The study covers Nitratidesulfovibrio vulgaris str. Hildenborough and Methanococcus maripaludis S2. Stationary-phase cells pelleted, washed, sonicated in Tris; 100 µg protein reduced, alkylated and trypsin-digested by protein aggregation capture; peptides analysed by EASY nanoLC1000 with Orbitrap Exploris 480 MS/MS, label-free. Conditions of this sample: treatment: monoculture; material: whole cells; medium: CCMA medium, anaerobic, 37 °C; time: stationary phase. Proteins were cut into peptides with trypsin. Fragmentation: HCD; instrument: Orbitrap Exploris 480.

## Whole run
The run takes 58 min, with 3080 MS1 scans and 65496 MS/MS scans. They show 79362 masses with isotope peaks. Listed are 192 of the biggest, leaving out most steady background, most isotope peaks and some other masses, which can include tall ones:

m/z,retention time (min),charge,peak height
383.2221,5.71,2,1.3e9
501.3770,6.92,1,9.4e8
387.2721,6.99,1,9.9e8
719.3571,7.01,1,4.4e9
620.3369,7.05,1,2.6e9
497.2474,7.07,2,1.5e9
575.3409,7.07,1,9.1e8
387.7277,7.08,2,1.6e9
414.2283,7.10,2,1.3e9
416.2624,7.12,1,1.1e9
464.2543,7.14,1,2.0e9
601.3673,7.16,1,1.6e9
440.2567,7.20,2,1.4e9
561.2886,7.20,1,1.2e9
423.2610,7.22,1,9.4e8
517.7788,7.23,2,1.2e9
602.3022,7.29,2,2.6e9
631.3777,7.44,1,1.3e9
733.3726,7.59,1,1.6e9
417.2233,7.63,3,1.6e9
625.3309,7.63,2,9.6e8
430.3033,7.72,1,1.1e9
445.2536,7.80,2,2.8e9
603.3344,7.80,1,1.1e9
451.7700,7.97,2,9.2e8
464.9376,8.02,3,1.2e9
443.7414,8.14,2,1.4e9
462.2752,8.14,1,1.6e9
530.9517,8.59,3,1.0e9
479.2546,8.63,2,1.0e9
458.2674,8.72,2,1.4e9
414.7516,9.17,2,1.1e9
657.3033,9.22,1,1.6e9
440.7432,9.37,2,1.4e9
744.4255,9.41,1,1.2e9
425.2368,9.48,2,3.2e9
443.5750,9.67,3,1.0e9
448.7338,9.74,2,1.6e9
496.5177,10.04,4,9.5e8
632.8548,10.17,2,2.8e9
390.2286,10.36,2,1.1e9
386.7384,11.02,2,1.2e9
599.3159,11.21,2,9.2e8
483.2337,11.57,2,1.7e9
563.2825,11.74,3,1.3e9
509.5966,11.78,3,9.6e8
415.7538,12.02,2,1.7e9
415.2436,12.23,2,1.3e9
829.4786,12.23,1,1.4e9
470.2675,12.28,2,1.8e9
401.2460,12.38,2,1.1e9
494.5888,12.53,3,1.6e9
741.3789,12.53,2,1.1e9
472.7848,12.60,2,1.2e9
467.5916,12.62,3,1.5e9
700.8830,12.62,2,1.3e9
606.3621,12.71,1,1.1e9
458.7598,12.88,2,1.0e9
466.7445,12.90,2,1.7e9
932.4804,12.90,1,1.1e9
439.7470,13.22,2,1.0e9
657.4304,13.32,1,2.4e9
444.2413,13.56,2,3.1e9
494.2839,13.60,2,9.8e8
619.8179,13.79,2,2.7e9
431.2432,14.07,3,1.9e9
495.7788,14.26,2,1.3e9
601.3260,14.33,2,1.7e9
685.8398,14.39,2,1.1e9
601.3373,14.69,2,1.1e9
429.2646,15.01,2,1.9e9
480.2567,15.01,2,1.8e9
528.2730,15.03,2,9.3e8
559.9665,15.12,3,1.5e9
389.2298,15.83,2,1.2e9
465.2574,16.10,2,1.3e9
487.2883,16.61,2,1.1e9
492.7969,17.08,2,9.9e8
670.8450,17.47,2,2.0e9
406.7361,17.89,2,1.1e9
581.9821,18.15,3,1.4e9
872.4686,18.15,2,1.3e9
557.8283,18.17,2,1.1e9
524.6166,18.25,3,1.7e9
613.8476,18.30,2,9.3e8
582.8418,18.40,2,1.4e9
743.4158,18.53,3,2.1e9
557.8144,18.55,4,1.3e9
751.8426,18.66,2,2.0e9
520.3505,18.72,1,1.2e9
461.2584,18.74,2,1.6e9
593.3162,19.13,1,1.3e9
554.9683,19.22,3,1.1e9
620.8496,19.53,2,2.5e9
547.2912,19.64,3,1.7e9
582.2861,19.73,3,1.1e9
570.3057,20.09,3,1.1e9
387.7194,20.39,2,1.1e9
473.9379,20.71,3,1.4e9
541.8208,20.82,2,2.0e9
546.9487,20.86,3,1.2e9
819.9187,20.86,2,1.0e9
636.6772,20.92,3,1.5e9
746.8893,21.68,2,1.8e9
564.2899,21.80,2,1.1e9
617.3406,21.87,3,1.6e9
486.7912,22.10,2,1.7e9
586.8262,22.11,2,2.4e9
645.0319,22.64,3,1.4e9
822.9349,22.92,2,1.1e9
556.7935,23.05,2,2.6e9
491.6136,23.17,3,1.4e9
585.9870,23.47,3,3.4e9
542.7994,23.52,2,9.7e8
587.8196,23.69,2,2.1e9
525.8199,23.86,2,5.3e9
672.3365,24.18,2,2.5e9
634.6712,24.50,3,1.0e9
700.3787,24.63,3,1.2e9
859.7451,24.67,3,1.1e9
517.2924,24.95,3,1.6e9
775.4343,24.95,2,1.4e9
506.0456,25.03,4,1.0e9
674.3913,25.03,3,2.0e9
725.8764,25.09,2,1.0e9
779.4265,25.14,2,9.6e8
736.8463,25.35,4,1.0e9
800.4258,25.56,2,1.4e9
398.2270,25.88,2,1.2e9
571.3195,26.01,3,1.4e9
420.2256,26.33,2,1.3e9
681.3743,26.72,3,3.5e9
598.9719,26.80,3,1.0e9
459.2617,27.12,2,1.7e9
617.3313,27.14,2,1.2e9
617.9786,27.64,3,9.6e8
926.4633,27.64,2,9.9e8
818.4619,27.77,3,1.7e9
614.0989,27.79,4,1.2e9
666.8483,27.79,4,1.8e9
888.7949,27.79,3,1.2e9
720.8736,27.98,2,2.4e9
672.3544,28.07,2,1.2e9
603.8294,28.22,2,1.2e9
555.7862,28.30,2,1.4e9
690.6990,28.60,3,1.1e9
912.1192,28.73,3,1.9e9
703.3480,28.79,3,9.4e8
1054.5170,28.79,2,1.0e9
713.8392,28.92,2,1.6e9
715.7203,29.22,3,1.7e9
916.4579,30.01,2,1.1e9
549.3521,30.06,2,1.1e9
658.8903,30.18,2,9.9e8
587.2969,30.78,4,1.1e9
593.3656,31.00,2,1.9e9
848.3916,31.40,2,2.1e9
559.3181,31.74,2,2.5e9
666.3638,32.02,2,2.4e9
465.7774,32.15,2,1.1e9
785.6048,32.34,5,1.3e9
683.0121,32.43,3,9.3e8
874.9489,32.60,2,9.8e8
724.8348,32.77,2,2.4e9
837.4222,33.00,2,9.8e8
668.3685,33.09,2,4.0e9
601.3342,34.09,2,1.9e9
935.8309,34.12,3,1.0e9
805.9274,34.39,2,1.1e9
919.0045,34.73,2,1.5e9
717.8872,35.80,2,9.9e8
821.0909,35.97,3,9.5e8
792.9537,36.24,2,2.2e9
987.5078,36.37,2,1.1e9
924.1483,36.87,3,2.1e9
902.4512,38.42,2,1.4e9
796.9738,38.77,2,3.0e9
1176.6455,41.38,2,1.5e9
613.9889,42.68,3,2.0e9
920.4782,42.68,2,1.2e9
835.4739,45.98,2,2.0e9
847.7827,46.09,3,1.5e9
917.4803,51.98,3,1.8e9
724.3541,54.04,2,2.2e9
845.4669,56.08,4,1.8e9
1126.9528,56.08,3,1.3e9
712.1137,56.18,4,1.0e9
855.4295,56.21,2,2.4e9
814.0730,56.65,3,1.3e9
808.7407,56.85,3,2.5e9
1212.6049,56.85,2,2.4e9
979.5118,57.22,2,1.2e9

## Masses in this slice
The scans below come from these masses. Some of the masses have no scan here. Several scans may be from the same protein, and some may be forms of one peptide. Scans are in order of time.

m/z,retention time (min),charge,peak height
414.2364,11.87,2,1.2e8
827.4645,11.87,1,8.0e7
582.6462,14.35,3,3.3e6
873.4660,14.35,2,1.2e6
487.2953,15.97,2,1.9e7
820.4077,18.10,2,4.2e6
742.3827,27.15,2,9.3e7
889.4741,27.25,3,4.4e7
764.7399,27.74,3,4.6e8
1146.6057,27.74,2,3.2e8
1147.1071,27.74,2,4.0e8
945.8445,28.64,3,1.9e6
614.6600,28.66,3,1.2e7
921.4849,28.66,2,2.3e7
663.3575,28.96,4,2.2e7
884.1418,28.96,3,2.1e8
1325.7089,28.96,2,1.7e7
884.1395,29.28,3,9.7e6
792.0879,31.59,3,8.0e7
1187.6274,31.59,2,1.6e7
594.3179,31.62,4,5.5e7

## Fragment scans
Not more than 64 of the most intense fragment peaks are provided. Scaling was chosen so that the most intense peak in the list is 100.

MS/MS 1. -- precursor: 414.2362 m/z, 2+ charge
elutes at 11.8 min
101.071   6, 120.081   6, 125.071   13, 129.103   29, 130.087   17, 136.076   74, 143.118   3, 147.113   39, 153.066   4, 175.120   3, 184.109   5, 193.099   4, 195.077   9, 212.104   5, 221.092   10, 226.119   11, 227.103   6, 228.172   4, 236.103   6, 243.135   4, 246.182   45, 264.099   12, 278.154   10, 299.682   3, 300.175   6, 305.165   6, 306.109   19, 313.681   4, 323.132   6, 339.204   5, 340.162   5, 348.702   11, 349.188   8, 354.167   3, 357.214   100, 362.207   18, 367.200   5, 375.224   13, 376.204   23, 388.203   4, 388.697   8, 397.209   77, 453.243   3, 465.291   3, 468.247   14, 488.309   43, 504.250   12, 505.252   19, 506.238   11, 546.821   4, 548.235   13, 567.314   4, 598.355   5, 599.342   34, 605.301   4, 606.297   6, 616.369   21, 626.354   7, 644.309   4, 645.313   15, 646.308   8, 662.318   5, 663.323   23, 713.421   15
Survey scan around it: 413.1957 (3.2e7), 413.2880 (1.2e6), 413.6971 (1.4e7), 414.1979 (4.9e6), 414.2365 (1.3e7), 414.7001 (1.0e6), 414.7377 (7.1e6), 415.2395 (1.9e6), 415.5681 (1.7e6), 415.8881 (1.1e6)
Peak assignments: 147.113 [y(1) +K], 246.182 [y(2) +V], 375.224 [y(3) +E], 488.309 [y(4) +I], 616.369 [y(5) +Q], 713.421 [y(6) +P], 357.214 [y(6) 2+], 212.104 [b(2) +NP], 340.162 [b(3) +Q], 453.243 [b(4) +I], 129.103 [y(1)-H2O], 130.087 [y(1)-NH3], 228.172 [y(2)-H2O], 598.355 [y(5)-H2O], 599.342 [y(5)-NH3], 299.682 [y(5)-H2O 2+], 300.175 [y(5)-NH3 2+], 348.702 [y(6)-NH3 2+], 195.077 [b(2)-NH3], 323.132 [b(3)-NH3], 184.109 [a(2)], 226.119 [int. PQ], 243.135 [int. IE], 339.204 [int. PQI], 468.247 [int. PQIE], 567.314 [int. PQIEV], 101.071 [imm. Q]
Match: NPQIEVK
Estimated probability: 0.99
Protein: Small ribosomal subunit protein uS3 (rps3, Q6LXE7)
Likely interfering peptide: YGTPEMK [z=2] - 221.092 [b(2)], 278.154 [y(2)], 504.250 [y(4)], 548.235 [b(5)], 605.301 [y(5)], 662.318 [y(6)]

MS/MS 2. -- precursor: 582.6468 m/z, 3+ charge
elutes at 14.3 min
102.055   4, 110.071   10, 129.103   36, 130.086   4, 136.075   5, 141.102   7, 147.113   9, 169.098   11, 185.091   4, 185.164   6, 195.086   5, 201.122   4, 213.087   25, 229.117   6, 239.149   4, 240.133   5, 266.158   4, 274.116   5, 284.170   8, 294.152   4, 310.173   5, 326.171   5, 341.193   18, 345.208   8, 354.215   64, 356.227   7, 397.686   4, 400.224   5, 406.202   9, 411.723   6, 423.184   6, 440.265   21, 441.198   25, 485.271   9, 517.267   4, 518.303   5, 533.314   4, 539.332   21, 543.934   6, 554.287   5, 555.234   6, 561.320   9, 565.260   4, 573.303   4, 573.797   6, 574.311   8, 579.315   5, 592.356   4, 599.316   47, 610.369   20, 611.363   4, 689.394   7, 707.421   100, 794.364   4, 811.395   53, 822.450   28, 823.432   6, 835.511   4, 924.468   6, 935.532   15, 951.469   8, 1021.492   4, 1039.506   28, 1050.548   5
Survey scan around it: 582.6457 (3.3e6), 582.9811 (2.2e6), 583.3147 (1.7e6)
Peak assignments: 147.113 [y(1) +K], 284.170 [y(2) +H], 341.193 [y(3) +G], 440.265 [y(4) +V], 539.332 [y(5) +V], 610.369 [y(6) +A], 707.421 [y(7) +P], 354.215 [y(7) 2+], 822.450 [y(8) +D], 411.723 [y(8) 2+], 935.532 [y(9) +L], 1050.548 [y(10) +D], 574.311 [y(11) 2+ +P], 356.227 [b(3) +KQV], 485.271 [b(4) +E], 599.316 [b(5) +N], 811.395 [b(7) +PD], 406.202 [b(7) 2+], 924.468 [b(8) +L], 1039.506 [b(9) +D], 129.103 [y(1)-H2O], 130.086 [y(1)-NH3], 517.267 [y(10)-NH3 2+], 239.149 [b(2)-H2O], 240.133 [b(2)-NH3], 794.364 [b(7)-NH3], 397.686 [b(7)-NH3 2+], 1021.492 [b(9)-H2O], 141.102 [int. PA-CO], 169.098 [int. PA], 185.091 [int. PD-CO], 195.086 [int. GH], 201.122 [int. VE-CO], 213.087 [int. PD], 229.117 [int. VE], 326.171 [int. PDL], 441.198 [int. PDLD], 102.055 [imm. E], 110.071 [imm. H]
Match: KQVENPDLDPAVVGHK
Estimated probability: 0.99
Protein: Small ribosomal subunit protein uS3 (rps3, Q6LXE7)

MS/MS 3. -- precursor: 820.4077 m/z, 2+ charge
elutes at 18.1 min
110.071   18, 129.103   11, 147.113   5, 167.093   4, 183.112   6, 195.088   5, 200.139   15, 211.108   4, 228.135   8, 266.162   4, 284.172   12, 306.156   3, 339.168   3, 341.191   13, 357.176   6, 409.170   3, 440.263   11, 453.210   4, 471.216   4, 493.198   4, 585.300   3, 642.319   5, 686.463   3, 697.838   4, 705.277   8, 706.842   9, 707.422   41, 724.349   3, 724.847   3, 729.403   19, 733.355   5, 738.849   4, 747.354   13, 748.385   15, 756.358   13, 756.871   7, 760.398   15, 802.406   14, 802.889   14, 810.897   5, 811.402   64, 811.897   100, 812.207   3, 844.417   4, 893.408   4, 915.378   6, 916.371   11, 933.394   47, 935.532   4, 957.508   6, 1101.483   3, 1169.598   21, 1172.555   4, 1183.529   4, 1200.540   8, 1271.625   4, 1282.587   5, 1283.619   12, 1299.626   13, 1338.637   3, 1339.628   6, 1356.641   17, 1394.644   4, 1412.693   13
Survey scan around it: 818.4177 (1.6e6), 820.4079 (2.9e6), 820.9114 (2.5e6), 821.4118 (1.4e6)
Relative to scan 2, this peptide measures about 106.12 Da lighter. Recurring here: scan 2's y(1), y(2), y(3), y(4) and y(7). Moved by the same mass: that scan's b(9) to 933.394 (b(8) here).
Peak assignments: 147.113 [y(1) +K], 284.172 [y(2) +H], 341.191 [y(3) +G], 440.263 [y(4) +V], 707.422 [y(7) +PAV], 844.417 [y(8) +D(na)], 957.508 [y(9) +L], 1169.598 [y(11) +PD], 585.300 [y(11) 2+], 1283.619 [y(12) +N], 642.319 [y(12) 2+], 1412.693 [y(13) +E], 706.842 [y(13) 2+], 228.135 [b(2) +QV], 357.176 [b(3) +E], 471.216 [b(4) +N], 933.394 [b(8)], 1101.483 [b(10) +PA], 1200.540 [b(11) +V], 1299.626 [b(12) +V], 1356.641 [b(13) +G], 747.354 [b(14) 2+ +H], 129.103 [y(1)-H2O], 266.162 [y(2)-H2O], 1394.644 [y(13)-H2O], 697.838 [y(13)-H2O 2+], 211.108 [b(2)-NH3], 339.168 [b(3)-H2O], 453.210 [b(4)-H2O], 915.378 [b(8)-H2O], 916.371 [b(8)-NH3], 1183.529 [b(11)-NH3], 1282.587 [b(12)-NH3], 1338.637 [b(13)-H2O], 1339.628 [b(13)-NH3], 738.849 [b(14)-NH3 2+], 200.139 [a(2)], 1172.555 [a(11)], 1271.625 [a(12)], 811.402 [parent-H2O 2+], 811.897 [parent-NH3 2+], 167.093 [int. GH-CO], 195.088 [int. GH], 110.071 [imm. H]
Match: QVENPDLDPAVVGHK and a sodium ion in place of a proton (+21.982 Da), position not fixed by the fragments
Estimated probability: 0.90
Protein: Small ribosomal subunit protein uS3 (rps3, Q6LXE7)

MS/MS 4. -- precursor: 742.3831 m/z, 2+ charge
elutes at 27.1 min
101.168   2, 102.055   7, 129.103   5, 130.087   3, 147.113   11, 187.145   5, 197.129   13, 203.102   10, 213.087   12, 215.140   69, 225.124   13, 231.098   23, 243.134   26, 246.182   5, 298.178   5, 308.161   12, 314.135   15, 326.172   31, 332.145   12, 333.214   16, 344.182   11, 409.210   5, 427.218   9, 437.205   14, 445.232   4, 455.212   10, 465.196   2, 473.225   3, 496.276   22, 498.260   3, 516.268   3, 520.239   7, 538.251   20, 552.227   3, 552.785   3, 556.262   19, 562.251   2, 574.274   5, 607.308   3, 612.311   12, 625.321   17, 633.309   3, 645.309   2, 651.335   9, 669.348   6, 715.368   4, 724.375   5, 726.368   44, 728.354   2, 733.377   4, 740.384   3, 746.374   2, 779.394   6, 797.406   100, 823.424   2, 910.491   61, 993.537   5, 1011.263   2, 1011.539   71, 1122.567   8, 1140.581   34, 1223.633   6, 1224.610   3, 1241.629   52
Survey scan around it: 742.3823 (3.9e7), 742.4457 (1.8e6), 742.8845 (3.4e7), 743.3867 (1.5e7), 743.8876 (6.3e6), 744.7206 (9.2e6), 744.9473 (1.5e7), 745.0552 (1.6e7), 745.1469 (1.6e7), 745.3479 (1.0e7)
Peak assignments: 147.113 [y(1) +K], 246.182 [y(2) +V], 333.214 [y(3) +S], 496.276 [y(4) +Y], 625.321 [y(5) +E], 726.368 [y(6) +T], 797.406 [y(7) +A], 910.491 [y(8) +L], 1011.539 [y(9) +T], 1140.581 [y(10) +E], 1241.629 [y(11) +T], 243.134 [b(2) +EL], 344.182 [b(3) +T], 473.225 [b(4) +E], 574.274 [b(5) +T], 129.103 [y(1)-H2O], 130.087 [y(1)-NH3], 607.308 [y(5)-H2O], 779.394 [y(7)-H2O], 1122.567 [y(10)-H2O], 1224.610 [y(11)-NH3], 612.311 [y(11)-H2O 2+], 225.124 [b(2)-H2O], 326.172 [b(3)-H2O], 455.212 [b(4)-H2O], 556.262 [b(5)-H2O], 669.348 [b(6)-H2O], 740.384 [b(7)-H2O], 102.055 [a(1)], 215.140 [a(2)], 445.232 [a(4)], 733.377 [parent-H2O 2+], 203.102 [int. TE-CO], 213.087 [int. TE-H2O], 231.098 [int. TE], 314.135 [int. TET-H2O], 332.145 [int. TET], 465.196 [int. ATEY]
Match: ELTETLATEYSVK
Estimated probability: 0.99
Protein: Small ribosomal subunit protein uS3 (rps3, Q6LXE7)

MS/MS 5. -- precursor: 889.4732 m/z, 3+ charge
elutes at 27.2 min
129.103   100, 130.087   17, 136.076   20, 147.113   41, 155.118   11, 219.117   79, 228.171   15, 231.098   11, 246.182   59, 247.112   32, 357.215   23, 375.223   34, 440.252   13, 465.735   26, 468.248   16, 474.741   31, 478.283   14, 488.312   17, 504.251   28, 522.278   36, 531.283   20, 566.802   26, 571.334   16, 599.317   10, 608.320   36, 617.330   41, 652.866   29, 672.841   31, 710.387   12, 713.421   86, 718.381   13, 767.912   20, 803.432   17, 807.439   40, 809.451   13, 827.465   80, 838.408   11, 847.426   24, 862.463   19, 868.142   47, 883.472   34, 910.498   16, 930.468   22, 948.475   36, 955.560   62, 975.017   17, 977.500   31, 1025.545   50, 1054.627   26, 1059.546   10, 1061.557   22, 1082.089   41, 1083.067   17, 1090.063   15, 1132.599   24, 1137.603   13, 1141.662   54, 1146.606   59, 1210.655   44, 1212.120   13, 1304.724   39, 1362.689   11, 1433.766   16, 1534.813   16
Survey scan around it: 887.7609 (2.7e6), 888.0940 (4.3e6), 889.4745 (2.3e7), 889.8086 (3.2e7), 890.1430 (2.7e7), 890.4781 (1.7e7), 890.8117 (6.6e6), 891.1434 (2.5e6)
Against scan 1, this peptide measures about 1838.94 Da heavier. Shared peaks include that scan's y(1), y(2), y(3), y(4), y(6) and y(6) 2+.
Peak assignments: 147.113 [y(1) +K], 246.182 [y(2) +V], 375.223 [y(3) +E], 488.312 [y(4) +I], 713.421 [y(6) +PQ], 357.215 [y(6) 2+], 827.465 [y(7) +N], 955.560 [y(8) +K], 478.283 [y(8) 2+], 1054.627 [y(9) +V], 1141.662 [y(10) +S], 571.334 [y(10) 2+], 1304.724 [y(11) +Y], 652.866 [y(11) 2+], 1433.766 [y(12) +E], 1534.813 [y(13) +T], 767.912 [y(13) 2+], 803.432 [y(14) 2+ +A], 910.498 [y(16) 2+ +TL], 975.017 [y(17) 2+ +E], 1025.545 [y(18) 2+ +T], 1082.089 [y(19) 2+ +L], 1210.655 [y(21) 2+ +KE], 807.439 [y(21) 3+], 247.112 [b(2) +M(ox)V], 504.251 [b(4) +KE], 617.330 [b(5) +L], 718.381 [b(6) +T], 847.426 [b(7) +E], 948.475 [b(8) +T], 474.741 [b(8) 2+], 1061.557 [b(9) +L], 531.283 [b(9) 2+], 1132.599 [b(10) +A], 566.802 [b(10) 2+], 1362.689 [b(12) +TE], 977.500 [b(17) 2+], 1090.063 [b(19) 2+ +PQ], 1146.606 [b(20) 2+ +I], 129.103 [y(1)-H2O], 130.087 [y(1)-NH3], 228.171 [y(2)-H2O], 809.451 [y(7)-H2O], 440.252 [b(4)-CH4SO], 930.468 [b(8)-H2O], 465.735 [b(8)-H2O 2+], 522.278 [b(9)-H2O 2+], 608.320 [b(11)-H2O 2+], 672.841 [b(12)-H2O 2+], 219.117 [a(2)], 868.142 [parent-CH4SO 3+], 883.472 [parent-H2O 3+], 231.098 [int. TE], 468.248 [int. PQIE], 136.076 [imm. Y]
Match: M(ox)VKELTETLATEYSVKNPQIEVK
Estimated probability: 0.99
Protein: Small ribosomal subunit protein uS3 (rps3, Q6LXE7)

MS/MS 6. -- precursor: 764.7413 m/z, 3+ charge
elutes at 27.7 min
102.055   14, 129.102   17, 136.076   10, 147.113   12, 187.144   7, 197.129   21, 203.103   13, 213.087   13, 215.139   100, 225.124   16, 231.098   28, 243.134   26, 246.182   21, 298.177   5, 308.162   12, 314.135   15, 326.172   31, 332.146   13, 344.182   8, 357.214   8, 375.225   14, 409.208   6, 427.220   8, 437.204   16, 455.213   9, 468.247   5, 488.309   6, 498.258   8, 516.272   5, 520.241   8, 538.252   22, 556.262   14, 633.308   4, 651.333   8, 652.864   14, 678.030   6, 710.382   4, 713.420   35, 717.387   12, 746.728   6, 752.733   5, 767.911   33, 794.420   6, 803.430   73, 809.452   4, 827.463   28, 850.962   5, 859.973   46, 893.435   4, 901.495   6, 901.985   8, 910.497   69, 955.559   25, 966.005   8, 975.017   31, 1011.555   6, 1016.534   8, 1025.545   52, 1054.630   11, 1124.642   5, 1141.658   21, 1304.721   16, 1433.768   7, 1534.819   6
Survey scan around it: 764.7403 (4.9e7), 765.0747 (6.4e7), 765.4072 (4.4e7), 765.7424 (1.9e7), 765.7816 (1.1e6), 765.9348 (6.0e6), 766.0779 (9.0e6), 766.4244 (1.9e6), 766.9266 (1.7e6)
Against scan 4, the neutral mass is about 808.45 Da heavier. The peaks in common include scan 4's b(2), b(3), y(1) and y(2). Shifted by that mass: that scan's y(3) to 1141.658 (y(10) here), y(4) to 1304.721 (y(11) here), y(5) to 1433.768 (y(12) here), y(6) to 1534.819 (y(13) here).
Peak assignments: 147.113 [y(1) +K], 246.182 [y(2) +V], 375.225 [y(3) +E], 488.309 [y(4) +I], 713.420 [y(6) +PQ], 357.214 [y(6) 2+], 827.463 [y(7) +N], 955.559 [y(8) +K], 1054.630 [y(9) +V], 1141.658 [y(10) +S], 1304.721 [y(11) +Y], 652.864 [y(11) 2+], 1433.768 [y(12) +E], 717.387 [y(12) 2+], 1534.819 [y(13) +T], 767.911 [y(13) 2+], 803.430 [y(14) 2+ +A], 859.973 [y(15) 2+ +L], 910.497 [y(16) 2+ +T], 975.017 [y(17) 2+ +E], 1025.545 [y(18) 2+ +T], 243.134 [b(2) +EL], 344.182 [b(3) +T], 129.102 [y(1)-H2O], 809.452 [y(7)-H2O], 1124.642 [y(10)-NH3], 794.420 [y(14)-H2O 2+], 850.962 [y(15)-H2O 2+], 901.495 [y(16)-H2O 2+], 901.985 [y(16)-NH3 2+], 966.005 [y(17)-H2O 2+], 1016.534 [y(18)-H2O 2+], 225.124 [b(2)-H2O], 326.172 [b(3)-H2O], 455.213 [b(4)-H2O], 556.262 [b(5)-H2O], 102.055 [a(1)], 215.139 [a(2)], 203.103 [int. TE-CO], 213.087 [int. TE-H2O], 231.098 [int. TE], 314.135 [int. TET-H2O], 332.146 [int. TET], 468.247 [int. PQIE], 136.076 [imm. Y]
Match: ELTETLATEYSVKNPQIEVK
Estimated probability: 0.99
Protein: Small ribosomal subunit protein uS3 (rps3, Q6LXE7)

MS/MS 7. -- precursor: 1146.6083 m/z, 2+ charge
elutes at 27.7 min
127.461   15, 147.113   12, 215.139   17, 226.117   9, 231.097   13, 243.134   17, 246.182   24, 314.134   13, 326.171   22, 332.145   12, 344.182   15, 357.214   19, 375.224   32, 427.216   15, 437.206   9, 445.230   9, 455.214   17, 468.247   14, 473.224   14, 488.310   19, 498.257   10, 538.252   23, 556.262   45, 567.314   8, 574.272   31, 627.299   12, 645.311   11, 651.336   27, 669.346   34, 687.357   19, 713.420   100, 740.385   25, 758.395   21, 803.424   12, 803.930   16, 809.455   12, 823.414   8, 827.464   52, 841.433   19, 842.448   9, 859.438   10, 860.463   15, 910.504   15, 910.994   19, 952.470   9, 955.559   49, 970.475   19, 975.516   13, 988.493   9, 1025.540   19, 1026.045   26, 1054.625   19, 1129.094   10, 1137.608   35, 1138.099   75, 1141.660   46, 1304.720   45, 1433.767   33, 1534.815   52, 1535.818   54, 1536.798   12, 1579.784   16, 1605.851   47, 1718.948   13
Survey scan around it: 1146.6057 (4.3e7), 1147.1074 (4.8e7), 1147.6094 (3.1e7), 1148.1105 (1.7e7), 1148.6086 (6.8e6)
The same neutral mass as scan 6, in a different charge state and at about the same time. Recurring here: that scan's y(9), y(10), y(11), y(12), y(13), y(14) 2+, y(16) 2+ and y(18) 2+.
Peak assignments: 147.113 [y(1) +K], 246.182 [y(2) +V], 375.224 [y(3) +E], 488.310 [y(4) +I], 713.420 [y(6) +PQ], 827.464 [y(7) +N], 955.559 [y(8) +K], 1054.625 [y(9) +V], 1141.660 [y(10) +S], 1304.720 [y(11) +Y], 1433.767 [y(12) +E], 1534.815 [y(13) +T], 1605.851 [y(14) +A], 803.424 [y(14) 2+], 1718.948 [y(15) +L], 910.504 [y(16) 2+ +T], 1025.540 [y(18) 2+ +TE], 243.134 [b(2) +EL], 344.182 [b(3) +T], 473.224 [b(4) +E], 574.272 [b(5) +T], 687.357 [b(6) +L], 758.395 [b(7) +A], 859.438 [b(8) +T], 988.493 [b(9) +E], 1579.784 [b(14)], 357.214 [y(3)-H2O], 809.455 [y(7)-H2O], 326.171 [b(3)-H2O], 455.214 [b(4)-H2O], 556.262 [b(5)-H2O], 669.346 [b(6)-H2O], 740.385 [b(7)-H2O], 841.433 [b(8)-H2O], 970.475 [b(9)-H2O], 215.139 [a(2)], 445.230 [a(4)], 1137.608 [parent-H2O 2+], 1138.099 [parent-NH3 2+], 226.117 [int. PQ], 231.097 [int. TE], 314.134 [int. TET-H2O], 332.145 [int. TET], 468.247 [int. PQIE], 567.314 [int. PQIEV], 803.930 [y(14) 2+ isotope], 1026.045 [y(18) 2+ isotope], 1535.818 [y(13) isotope]
Match: ELTETLATEYSVKNPQIEVK
Estimated probability: 0.99
Protein: Small ribosomal subunit protein uS3 (rps3, Q6LXE7)

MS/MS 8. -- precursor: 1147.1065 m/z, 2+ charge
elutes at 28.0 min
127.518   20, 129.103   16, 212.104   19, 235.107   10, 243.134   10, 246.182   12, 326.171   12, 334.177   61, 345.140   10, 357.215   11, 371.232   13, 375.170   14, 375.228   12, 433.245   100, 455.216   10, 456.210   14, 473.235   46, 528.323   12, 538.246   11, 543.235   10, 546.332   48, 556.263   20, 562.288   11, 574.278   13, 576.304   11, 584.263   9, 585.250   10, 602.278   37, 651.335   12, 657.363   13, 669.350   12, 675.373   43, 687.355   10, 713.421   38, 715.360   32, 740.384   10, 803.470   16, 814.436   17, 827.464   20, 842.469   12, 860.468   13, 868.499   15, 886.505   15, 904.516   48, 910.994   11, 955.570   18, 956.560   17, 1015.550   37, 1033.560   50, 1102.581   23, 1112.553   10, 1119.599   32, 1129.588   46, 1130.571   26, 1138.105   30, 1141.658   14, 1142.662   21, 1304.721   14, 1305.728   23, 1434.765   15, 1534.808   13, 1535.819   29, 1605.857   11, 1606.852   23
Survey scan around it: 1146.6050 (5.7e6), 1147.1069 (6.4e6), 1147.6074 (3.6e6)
Peak assignments: 246.182 [y(2) +VK], 375.228 [y(3) +E], 713.421 [y(6) +PQI], 827.464 [y(7) +N], 955.570 [y(8) +K], 1141.658 [y(10) +SV], 1304.721 [y(11) +Y], 1534.808 [y(13) +TE], 1605.857 [y(14) +A], 243.134 [b(2) +EL], 574.278 [b(5) +TET], 687.355 [b(6) +L], 129.103 [y(1)-H2O], 357.215 [y(3)-H2O], 326.171 [b(3)-H2O], 455.216 [b(4)-H2O], 556.263 [b(5)-H2O], 669.350 [b(6)-H2O], 740.384 [b(7)-H2O], 1138.105 [parent-NH3 2+], 1142.662 [y(10) isotope], 1305.728 [y(11) isotope], 1535.819 [y(13) isotope], 1606.852 [y(14) isotope]
Match: ELTETLATEYSVKNPQIEVK isolated at M+1
Estimated probability: 0.98
Protein: Small ribosomal subunit protein uS3 (rps3, Q6LXE7)

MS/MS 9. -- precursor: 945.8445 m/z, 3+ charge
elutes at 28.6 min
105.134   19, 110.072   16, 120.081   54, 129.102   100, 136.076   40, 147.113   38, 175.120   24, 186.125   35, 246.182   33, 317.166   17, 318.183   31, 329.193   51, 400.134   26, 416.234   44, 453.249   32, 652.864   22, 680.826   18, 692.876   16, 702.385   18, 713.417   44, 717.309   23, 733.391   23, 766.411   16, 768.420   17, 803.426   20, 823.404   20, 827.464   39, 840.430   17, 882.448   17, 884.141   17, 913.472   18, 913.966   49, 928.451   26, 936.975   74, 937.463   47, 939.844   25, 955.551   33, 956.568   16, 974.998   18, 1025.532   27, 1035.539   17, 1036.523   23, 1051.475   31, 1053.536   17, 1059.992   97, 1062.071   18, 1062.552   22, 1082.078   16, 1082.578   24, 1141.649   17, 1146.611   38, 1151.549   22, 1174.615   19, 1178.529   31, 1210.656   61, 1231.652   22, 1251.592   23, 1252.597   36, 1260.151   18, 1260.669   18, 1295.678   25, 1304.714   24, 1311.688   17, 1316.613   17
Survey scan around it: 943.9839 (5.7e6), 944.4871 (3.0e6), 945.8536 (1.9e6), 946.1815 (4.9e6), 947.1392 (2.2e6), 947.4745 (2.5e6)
Compared with scan 6, this peptide measures about 543.31 Da heavier. Recurring here: that scan's y(7), y(8), y(10), y(11), y(11) 2+, y(14) 2+, y(17) 2+ and y(18) 2+.
Peak assignments: 147.113 [y(1) +K], 246.182 [y(2) +V], 713.417 [y(6)], 827.464 [y(7) +N], 955.551 [y(8) +K], 1141.649 [y(10) +SV], 1304.714 [y(11) +Y], 652.864 [y(11) 2+], 803.426 [y(14) 2+ +ATE], 974.998 [y(17) 2+ +ETL], 1025.532 [y(18) 2+ +T], 1082.078 [y(19) 2+ +L], 1146.611 [y(20) 2+ +E], 1210.656 [y(21) 2+ +K], 884.141 [y(23) 3+ +MV], 186.125 [b(2) +GK], 317.166 [b(3) +M], 416.234 [b(4) +V], 766.411 [b(14) 2+], 1062.071 [b(19) 2+], 1174.615 [b(21) 2+ +PQ], 1295.678 [b(23) 2+ +IE], 129.102 [y(1)-H2O], 692.876 [b(13)-H2O 2+], 882.448 [b(16)-H2O 2+], 1053.536 [b(19)-NH3 2+], 939.844 [parent-H2O 3+], 453.249 [int. NPQI], 136.076 [imm. Y], 1082.578 [y(19) 2+ isotope]
Match: GKMVKELTETLATEYSVKNPQIEVK
Estimated probability: 0.99
Protein: Small ribosomal subunit protein uS3 (rps3, Q6LXE7)

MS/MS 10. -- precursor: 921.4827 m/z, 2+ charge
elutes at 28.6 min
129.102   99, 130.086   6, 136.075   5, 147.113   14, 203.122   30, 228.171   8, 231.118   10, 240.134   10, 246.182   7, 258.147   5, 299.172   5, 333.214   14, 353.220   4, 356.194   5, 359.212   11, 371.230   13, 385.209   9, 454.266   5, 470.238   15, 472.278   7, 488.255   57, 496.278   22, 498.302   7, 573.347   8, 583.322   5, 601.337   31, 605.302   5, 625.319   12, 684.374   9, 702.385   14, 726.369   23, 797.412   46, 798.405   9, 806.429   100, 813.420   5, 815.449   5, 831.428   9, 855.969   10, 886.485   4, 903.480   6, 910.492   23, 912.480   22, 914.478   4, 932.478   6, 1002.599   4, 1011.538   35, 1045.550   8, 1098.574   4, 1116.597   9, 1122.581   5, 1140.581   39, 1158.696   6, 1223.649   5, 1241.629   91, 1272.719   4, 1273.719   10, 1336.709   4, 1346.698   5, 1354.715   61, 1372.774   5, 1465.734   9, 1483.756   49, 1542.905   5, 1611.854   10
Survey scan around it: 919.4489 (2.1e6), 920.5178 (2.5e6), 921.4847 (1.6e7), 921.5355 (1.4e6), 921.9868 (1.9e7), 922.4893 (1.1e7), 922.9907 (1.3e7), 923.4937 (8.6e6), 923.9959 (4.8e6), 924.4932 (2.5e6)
Against scan 4, the neutral mass is about 358.20 Da heavier. Recurring here: scan 4's y(4), y(5), y(6), y(7), y(8), y(9), y(10) and y(11). Moved by the same mass: that scan's b(2) to 601.337 (b(5) here), b(3) to 702.385 (b(6) here), b(4) to 831.428 (b(7) here), b(5) to 932.478 (b(8) here).
Peak assignments: 147.113 [y(1) +K], 246.182 [y(2) +V], 333.214 [y(3) +S], 496.278 [y(4) +Y], 625.319 [y(5) +E], 726.369 [y(6) +T], 797.412 [y(7) +A], 910.492 [y(8) +L], 1011.538 [y(9) +T], 1140.581 [y(10) +E], 1241.629 [y(11) +T], 1354.715 [y(12) +L], 1483.756 [y(13) +E], 1611.854 [y(14) +K], 806.429 [y(14) 2+], 855.969 [y(15) 2+ +V], 231.118 [b(2) +MV], 359.212 [b(3) +K], 488.255 [b(4) +E], 601.337 [b(5) +L], 702.385 [b(6) +T], 831.428 [b(7) +E], 932.478 [b(8) +T], 1116.597 [b(10) +LA], 1346.698 [b(12) +TE], 129.102 [y(1)-H2O], 130.086 [y(1)-NH3], 228.171 [y(2)-H2O], 1336.709 [y(12)-H2O], 1465.734 [y(13)-H2O], 684.374 [b(6)-H2O], 813.420 [b(7)-H2O], 203.122 [a(2)], 573.347 [a(5)], 912.480 [parent-H2O 2+], 240.134 [int. KE-H2O], 258.147 [int. KE], 353.220 [int. KEL-H2O], 371.230 [int. KEL], 472.278 [int. KELT], 136.075 [imm. Y]
Match: MVKELTETLATEYSVK
Estimated probability: 0.99
Protein: Small ribosomal subunit protein uS3 (rps3, Q6LXE7)

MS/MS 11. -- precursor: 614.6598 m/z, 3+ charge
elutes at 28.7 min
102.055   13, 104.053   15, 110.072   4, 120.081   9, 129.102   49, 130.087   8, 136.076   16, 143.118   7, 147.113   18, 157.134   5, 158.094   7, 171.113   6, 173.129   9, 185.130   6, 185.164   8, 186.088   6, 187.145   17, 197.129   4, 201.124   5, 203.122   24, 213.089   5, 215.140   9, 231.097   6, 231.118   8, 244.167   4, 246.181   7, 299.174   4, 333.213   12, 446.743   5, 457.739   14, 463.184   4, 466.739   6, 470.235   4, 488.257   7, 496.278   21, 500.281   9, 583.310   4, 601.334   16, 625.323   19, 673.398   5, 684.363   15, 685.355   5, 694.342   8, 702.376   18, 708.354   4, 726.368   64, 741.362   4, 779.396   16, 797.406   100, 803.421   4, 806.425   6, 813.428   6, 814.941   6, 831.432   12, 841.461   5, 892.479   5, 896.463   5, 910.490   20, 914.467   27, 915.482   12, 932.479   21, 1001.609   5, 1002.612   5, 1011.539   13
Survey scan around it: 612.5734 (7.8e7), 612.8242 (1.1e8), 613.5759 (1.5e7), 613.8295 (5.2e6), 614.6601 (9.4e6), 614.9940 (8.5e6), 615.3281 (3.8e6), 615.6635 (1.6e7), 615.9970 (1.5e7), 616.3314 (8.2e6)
Same neutral mass as scan 10, at another charge and at about the same time. Shared peaks include scan 10's y(3), y(4), y(5), y(6), y(7), y(8), y(9) and y(14) 2+.
Peak assignments: 147.113 [y(1) +K], 246.181 [y(2) +V], 333.213 [y(3) +S], 496.278 [y(4) +Y], 625.323 [y(5) +E], 726.368 [y(6) +T], 797.406 [y(7) +A], 910.490 [y(8) +L], 1011.539 [y(9) +T], 806.425 [y(14) 2+], 231.118 [b(2) +MV], 488.257 [b(4) +KE], 601.334 [b(5) +L], 702.376 [b(6) +T], 831.432 [b(7) +E], 932.479 [b(8) +T], 466.739 [b(8) 2+], 129.102 [y(1)-H2O], 130.087 [y(1)-NH3], 708.354 [y(6)-H2O], 779.396 [y(7)-H2O], 892.479 [y(8)-H2O], 446.743 [y(8)-H2O 2+], 685.355 [b(6)-NH3], 813.428 [b(7)-H2O], 914.467 [b(8)-H2O], 457.739 [b(8)-H2O 2+], 203.122 [a(2)], 157.134 [int. LA-CO], 185.130 [int. LA], 187.145 [int. LT-CO], 197.129 [int. LT-H2O], 213.089 [int. TE-H2O], 215.140 [int. LT], 231.097 [int. TE], 102.055 [imm. E], 104.053 [imm. M], 136.076 [imm. Y]
Match: MVKELTETLATEYSVK
Estimated probability: 0.99
Protein: Small ribosomal subunit protein uS3 (rps3, Q6LXE7)

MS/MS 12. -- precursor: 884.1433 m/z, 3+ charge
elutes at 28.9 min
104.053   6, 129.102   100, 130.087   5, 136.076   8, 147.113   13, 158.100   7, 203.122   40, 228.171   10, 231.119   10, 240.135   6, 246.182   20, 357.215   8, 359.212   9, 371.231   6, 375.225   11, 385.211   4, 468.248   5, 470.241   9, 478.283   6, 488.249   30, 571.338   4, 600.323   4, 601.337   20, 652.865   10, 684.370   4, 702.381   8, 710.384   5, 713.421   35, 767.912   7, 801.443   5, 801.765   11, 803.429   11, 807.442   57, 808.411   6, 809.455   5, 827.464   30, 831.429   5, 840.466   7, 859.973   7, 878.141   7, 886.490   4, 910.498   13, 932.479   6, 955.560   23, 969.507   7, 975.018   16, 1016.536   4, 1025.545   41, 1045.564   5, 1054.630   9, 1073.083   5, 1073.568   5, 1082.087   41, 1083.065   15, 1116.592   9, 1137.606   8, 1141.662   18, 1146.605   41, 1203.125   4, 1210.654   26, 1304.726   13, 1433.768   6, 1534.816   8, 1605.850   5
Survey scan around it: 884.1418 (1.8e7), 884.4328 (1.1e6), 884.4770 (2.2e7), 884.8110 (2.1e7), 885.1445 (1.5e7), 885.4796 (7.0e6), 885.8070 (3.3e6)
Compared with scan 5, this peptide measures about 15.99 Da lighter. The peaks in common include scan 5's y(13) 2+, y(14) 2+, y(16) 2+, y(17) 2+, y(18) 2+, y(19) 2+, y(21) 2+ and y(21) 3+. Shifted by that mass: scan 5's b(2) to 231.119, b(5) to 601.337, b(6) to 702.381, b(7) to 831.429, b(8) to 932.479.
Peak assignments: 147.113 [y(1) +K], 246.182 [y(2) +V], 375.225 [y(3) +E], 713.421 [y(6) +PQI], 357.215 [y(6) 2+], 827.464 [y(7) +N], 955.560 [y(8) +K], 478.283 [y(8) 2+], 1054.630 [y(9) +V], 1141.662 [y(10) +S], 571.338 [y(10) 2+], 1304.726 [y(11) +Y], 652.865 [y(11) 2+], 1433.768 [y(12) +E], 1534.816 [y(13) +T], 767.912 [y(13) 2+], 1605.850 [y(14) +A], 803.429 [y(14) 2+], 859.973 [y(15) 2+ +L], 910.498 [y(16) 2+ +T], 975.018 [y(17) 2+ +E], 1025.545 [y(18) 2+ +T], 1082.087 [y(19) 2+ +L], 1146.605 [y(20) 2+ +E], 1210.654 [y(21) 2+ +K], 807.442 [y(21) 3+], 840.466 [y(22) 3+ +V], 231.119 [b(2) +MV], 359.212 [b(3) +K], 601.337 [b(5) +EL], 702.381 [b(6) +T], 831.429 [b(7) +E], 932.479 [b(8) +T], 1045.564 [b(9) +L], 1116.592 [b(10) +A], 969.507 [b(17) 2+], 1203.125 [b(21) 2+], 129.102 [y(1)-H2O], 130.087 [y(1)-NH3], 228.171 [y(2)-H2O], 809.455 [y(7)-H2O], 1016.536 [y(18)-H2O 2+], 1073.083 [y(19)-H2O 2+], 1073.568 [y(19)-NH3 2+], 1137.606 [y(20)-H2O 2+], 470.241 [b(4)-H2O], 684.370 [b(6)-H2O], 600.323 [b(11)-H2O 2+], 203.122 [a(2)], 878.141 [parent-H2O 3+], 371.231 [int. KEL], 468.248 [int. PQIE], 104.053 [imm. M], 136.076 [imm. Y]
Match: MVKELTETLATEYSVKNPQIEVK
Estimated probability: 0.99
Protein: Small ribosomal subunit protein uS3 (rps3, Q6LXE7)

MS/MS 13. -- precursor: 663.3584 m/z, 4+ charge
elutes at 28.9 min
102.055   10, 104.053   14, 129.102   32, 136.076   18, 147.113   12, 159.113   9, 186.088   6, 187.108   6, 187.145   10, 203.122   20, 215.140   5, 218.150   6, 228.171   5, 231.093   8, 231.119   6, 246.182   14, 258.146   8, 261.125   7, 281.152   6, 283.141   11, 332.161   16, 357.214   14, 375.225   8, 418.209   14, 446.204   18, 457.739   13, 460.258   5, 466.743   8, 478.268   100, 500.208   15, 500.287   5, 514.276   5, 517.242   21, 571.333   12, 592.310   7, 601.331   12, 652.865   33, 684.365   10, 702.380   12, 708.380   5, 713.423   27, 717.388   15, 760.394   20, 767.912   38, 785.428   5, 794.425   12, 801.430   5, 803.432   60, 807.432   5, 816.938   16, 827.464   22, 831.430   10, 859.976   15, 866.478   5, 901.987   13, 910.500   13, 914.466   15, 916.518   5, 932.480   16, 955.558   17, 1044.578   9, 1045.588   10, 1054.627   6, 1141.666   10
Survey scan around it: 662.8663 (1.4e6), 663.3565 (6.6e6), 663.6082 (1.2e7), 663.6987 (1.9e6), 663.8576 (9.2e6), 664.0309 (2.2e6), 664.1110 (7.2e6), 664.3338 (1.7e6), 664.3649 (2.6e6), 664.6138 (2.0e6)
Same neutral mass as scan 12, in a different charge state and at about the same time. The peaks in common include that scan's y(10), y(10) 2+, y(11) 2+, y(13) 2+, y(14) 2+, y(15) 2+, y(16) 2+ and y(21) 3+.
Peak assignments: 147.113 [y(1) +K], 246.182 [y(2) +V], 375.225 [y(3) +E], 713.423 [y(6) +PQI], 357.214 [y(6) 2+], 827.464 [y(7) +N], 955.558 [y(8) +K], 1054.627 [y(9) +V], 1141.666 [y(10) +S], 571.333 [y(10) 2+], 652.865 [y(11) 2+ +Y], 717.388 [y(12) 2+ +E], 767.912 [y(13) 2+ +T], 803.432 [y(14) 2+ +A], 859.976 [y(15) 2+ +L], 910.500 [y(16) 2+ +T], 807.432 [y(21) 3+], 231.119 [b(2) +MV], 702.380 [b(6)], 831.430 [b(7) +E], 932.480 [b(8) +T], 466.743 [b(8) 2+], 129.102 [y(1)-H2O], 228.171 [y(2)-H2O], 708.380 [y(12)-H2O 2+], 794.425 [y(14)-H2O 2+], 901.987 [y(16)-NH3 2+], 914.466 [b(8)-H2O], 457.739 [b(8)-H2O 2+], 514.276 [b(9)-H2O 2+], 203.122 [a(2)], 159.113 [int. SV-CO], 187.108 [int. SV], 187.145 [int. LT-CO], 215.140 [int. LT], 258.146 [int. KE], 478.268 [int. YSVK], 102.055 [imm. E], 104.053 [imm. M], 136.076 [imm. Y]
Match: MVKELTETLATEYSVKNPQIEVK
Estimated probability: 0.99
Protein: Small ribosomal subunit protein uS3 (rps3, Q6LXE7)

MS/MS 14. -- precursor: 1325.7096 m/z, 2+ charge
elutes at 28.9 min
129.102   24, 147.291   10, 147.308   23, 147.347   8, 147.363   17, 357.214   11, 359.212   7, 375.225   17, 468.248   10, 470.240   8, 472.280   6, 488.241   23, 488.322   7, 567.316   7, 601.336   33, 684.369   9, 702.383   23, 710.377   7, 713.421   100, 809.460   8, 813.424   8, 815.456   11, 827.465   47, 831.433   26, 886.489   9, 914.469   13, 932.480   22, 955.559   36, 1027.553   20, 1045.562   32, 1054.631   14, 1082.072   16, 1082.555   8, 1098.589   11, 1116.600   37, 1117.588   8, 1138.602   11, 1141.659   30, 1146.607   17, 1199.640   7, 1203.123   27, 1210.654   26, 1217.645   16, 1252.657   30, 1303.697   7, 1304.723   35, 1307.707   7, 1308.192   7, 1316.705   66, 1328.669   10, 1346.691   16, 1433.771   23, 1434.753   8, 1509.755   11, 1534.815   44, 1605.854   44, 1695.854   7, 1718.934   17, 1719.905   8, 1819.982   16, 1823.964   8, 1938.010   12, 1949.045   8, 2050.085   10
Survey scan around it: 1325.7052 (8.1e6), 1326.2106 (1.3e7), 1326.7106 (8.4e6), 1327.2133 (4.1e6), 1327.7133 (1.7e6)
Same neutral mass as scan 13, at another charge and at about the same time. Recurring here: scan 13's b(7), b(8), y(3), y(6), y(7), y(8), y(9) and y(10).
Peak assignments: 375.225 [y(3) +EVK], 713.421 [y(6) +PQI], 827.465 [y(7) +N], 955.559 [y(8) +K], 1054.631 [y(9) +V], 1141.659 [y(10) +S], 1304.723 [y(11) +Y], 1433.771 [y(12) +E], 1534.815 [y(13) +T], 1605.854 [y(14) +A], 1718.934 [y(15) +L], 1819.982 [y(16) +T], 1949.045 [y(17) +E], 2050.085 [y(18) +T], 1146.607 [y(20) 2+ +EL], 1210.654 [y(21) 2+ +K], 359.212 [b(3) +MVK], 601.336 [b(5) +EL], 702.383 [b(6) +T], 831.433 [b(7) +E], 932.480 [b(8) +T], 1045.562 [b(9) +L], 1116.600 [b(10) +A], 1217.645 [b(11) +T], 1346.691 [b(12) +E], 1509.755 [b(13) +Y], 1695.854 [b(15) +SV], 1823.964 [b(16) +K], 1938.010 [b(17) +N], 1138.602 [b(20) 2+ +PQI], 1203.123 [b(21) 2+ +E], 1252.657 [b(22) 2+ +V], 129.102 [y(1)-H2O], 357.214 [y(3)-H2O], 809.460 [y(7)-H2O], 470.240 [b(4)-H2O], 684.369 [b(6)-H2O], 813.424 [b(7)-H2O], 914.469 [b(8)-H2O], 1027.553 [b(9)-H2O], 1098.589 [b(10)-H2O], 1199.640 [b(11)-H2O], 1328.669 [b(12)-H2O], 1316.705 [parent-H2O 2+], 468.248 [int. PQIE], 472.280 [int. KELT], 567.316 [int. PQIEV]
Match: MVKELTETLATEYSVKNPQIEVK
Estimated probability: 0.99
Protein: Small ribosomal subunit protein uS3 (rps3, Q6LXE7)

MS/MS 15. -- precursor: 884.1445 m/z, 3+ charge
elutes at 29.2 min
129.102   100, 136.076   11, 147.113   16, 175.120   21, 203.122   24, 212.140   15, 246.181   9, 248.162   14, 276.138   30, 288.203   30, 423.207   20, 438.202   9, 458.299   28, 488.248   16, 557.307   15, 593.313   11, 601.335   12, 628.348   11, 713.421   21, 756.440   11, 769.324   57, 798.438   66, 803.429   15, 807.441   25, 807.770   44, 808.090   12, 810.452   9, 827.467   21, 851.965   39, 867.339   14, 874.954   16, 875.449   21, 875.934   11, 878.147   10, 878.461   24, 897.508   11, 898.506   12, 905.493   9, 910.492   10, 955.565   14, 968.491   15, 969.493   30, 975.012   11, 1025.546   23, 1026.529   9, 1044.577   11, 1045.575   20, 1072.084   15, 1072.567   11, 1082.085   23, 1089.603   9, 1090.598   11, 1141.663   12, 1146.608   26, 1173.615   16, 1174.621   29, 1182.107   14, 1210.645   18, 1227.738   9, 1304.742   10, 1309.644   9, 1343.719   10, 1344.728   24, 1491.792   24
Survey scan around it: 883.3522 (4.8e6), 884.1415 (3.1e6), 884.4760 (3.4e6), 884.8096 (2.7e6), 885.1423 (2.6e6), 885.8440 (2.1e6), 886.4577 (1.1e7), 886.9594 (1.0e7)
Same precursor as scan 12 and at about the same time. The peaks in common include that scan's y(14) 2+, y(16) 2+, y(17) 2+, y(18) 2+, y(19) 2+, y(20) 2+, y(21) 2+ and y(21) 3+.
Peak assignments: 147.113 [y(1) +K], 246.181 [y(2) +V], 713.421 [y(6)], 827.467 [y(7) +N], 955.565 [y(8) +K], 1141.663 [y(10) +SV], 1304.742 [y(11) +Y], 803.429 [y(14) 2+ +ATE], 910.492 [y(16) 2+ +TL], 975.012 [y(17) 2+ +E], 1025.546 [y(18) 2+ +T], 1082.085 [y(19) 2+ +L], 1146.608 [y(20) 2+ +E], 1210.645 [y(21) 2+ +K], 807.441 [y(21) 3+], 488.248 [b(4)], 601.335 [b(5) +L], 1045.575 [b(9)], 969.493 [b(17) 2+], 129.102 [y(1)-H2O], 203.122 [a(2)], 878.147 [parent-H2O 3+], 878.461 [parent-NH3 3+], 136.076 [imm. Y], 807.770 [y(21) 3+ isotope]
Match: MVKELTETLATEYSVKNPQIEVK
Estimated probability: 0.99
Protein: Small ribosomal subunit protein uS3 (rps3, Q6LXE7)
Likely interfering peptide: M(ox)KFGIEFVPNEPITK [z=2] - 248.162 [y(2)], 276.138 [b(2)], 423.207 [b(3)], 458.299 [y(4)], 593.313 [b(5)], 798.438 [y(7)], 897.508 [y(8)], 968.491 [b(8)], 1044.577 [y(9)], 1173.615 [y(10)], 1343.719 [y(12)]

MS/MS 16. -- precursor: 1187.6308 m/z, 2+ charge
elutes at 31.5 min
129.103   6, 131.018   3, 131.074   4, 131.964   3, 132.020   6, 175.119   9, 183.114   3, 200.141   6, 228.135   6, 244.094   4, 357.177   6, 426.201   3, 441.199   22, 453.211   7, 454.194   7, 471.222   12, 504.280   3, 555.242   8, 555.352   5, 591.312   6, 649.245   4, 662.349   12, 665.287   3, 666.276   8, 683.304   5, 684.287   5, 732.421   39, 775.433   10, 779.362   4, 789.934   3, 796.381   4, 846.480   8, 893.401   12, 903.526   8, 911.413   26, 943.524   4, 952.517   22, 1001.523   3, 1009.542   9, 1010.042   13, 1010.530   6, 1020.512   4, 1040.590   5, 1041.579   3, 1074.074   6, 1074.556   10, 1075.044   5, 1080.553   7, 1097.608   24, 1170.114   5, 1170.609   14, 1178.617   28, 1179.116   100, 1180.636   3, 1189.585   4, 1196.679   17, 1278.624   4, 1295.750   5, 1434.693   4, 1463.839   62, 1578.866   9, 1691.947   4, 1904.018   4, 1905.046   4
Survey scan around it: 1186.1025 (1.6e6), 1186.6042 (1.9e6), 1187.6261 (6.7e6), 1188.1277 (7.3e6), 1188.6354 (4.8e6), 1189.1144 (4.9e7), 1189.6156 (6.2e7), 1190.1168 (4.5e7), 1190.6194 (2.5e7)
Against scan 3, the neutral mass is about 734.45 Da heavier. The peaks in common include that scan's b(2), b(3) and b(4). Shifted by that mass, divided by the ion's charge: that scan's y(8) to 1578.866 (y(15) here), y(9) to 1691.947 (y(16) here), y(11) to 1904.018 (y(18) here), y(11) 2+ to 952.517 (y(18) 2+ here), y(12) 2+ to 1009.542 (y(19) 2+ here).
Peak assignments: 175.119 [y(1) +R], 504.280 [y(4) +SLE], 591.312 [y(5) +S], 662.349 [y(6) +A], 775.433 [y(7) +I], 903.526 [y(8) +K], 1040.590 [y(9) +H], 1097.608 [y(10) +G], 1196.679 [y(11) +V], 1295.750 [y(12) +V], 1463.839 [y(14) +PA], 732.421 [y(14) 2+], 1578.866 [y(15) +D], 789.934 [y(15) 2+], 1691.947 [y(16) +L], 846.480 [y(16) 2+], 1904.018 [y(18) +PD], 952.517 [y(18) 2+], 1009.542 [y(19) 2+ +N], 228.135 [b(2) +QV], 357.177 [b(3) +E], 471.222 [b(4) +N], 683.304 [b(6) +PD], 796.381 [b(7) +L], 911.413 [b(8) +D], 453.211 [b(4)-H2O], 454.194 [b(4)-NH3], 665.287 [b(6)-H2O], 666.276 [b(6)-NH3], 779.362 [b(7)-NH3], 893.401 [b(8)-H2O], 200.141 [a(2)], 1178.617 [parent-H2O 2+], 1179.116 [parent-NH3 2+], 244.094 [int. EN], 441.199 [int. PDLD], 1010.042 [y(19) 2+ isotope]
Match: QVENPDLDPAVVGHKIASSLER
Estimated probability: 0.99
Protein: Small ribosomal subunit protein uS3 (rps3, Q6LXE7)

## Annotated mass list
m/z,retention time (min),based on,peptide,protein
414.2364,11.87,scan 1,NPQIEVK,rps3
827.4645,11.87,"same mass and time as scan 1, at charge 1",NPQIEVK,rps3
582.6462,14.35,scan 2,KQVENPDLDPAVVGHK,rps3
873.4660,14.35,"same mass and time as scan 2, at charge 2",KQVENPDLDPAVVGHK,rps3
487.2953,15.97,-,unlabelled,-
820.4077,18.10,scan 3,QVENPDLDPAVVGHK with a sodium ion in place of a proton (+21.982 Da) (unlocalised),rps3
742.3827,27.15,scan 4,ELTETLATEYSVK,rps3
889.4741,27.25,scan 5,M(ox)VKELTETLATEYSVKNPQIEVK,rps3
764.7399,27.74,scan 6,ELTETLATEYSVKNPQIEVK,rps3
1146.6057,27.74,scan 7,ELTETLATEYSVKNPQIEVK,rps3
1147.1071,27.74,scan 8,ELTETLATEYSVKNPQIEVK isolated at M+1,rps3
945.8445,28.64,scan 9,GKMVKELTETLATEYSVKNPQIEVK,rps3
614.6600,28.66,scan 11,MVKELTETLATEYSVK,rps3
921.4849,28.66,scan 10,MVKELTETLATEYSVK,rps3
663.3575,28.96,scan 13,MVKELTETLATEYSVKNPQIEVK,rps3
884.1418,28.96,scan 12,MVKELTETLATEYSVKNPQIEVK,rps3
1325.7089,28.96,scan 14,MVKELTETLATEYSVKNPQIEVK,rps3
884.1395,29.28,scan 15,MVKELTETLATEYSVKNPQIEVK,rps3
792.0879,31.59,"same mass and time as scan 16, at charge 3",QVENPDLDPAVVGHKIASSLER,rps3
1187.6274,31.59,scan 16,QVENPDLDPAVVGHKIASSLER,rps3
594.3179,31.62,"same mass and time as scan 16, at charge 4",QVENPDLDPAVVGHKIASSLER,rps3

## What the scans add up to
- Scans 1, 2, 3, 4, 5, 6, 7, 8, 9, 10, 11, 12, 13, 14, 15 and 16: 9 peptides of Small ribosomal subunit protein uS3 (rps3, Q6LXE7). These scans cover residues 58-104 of its 211 residues.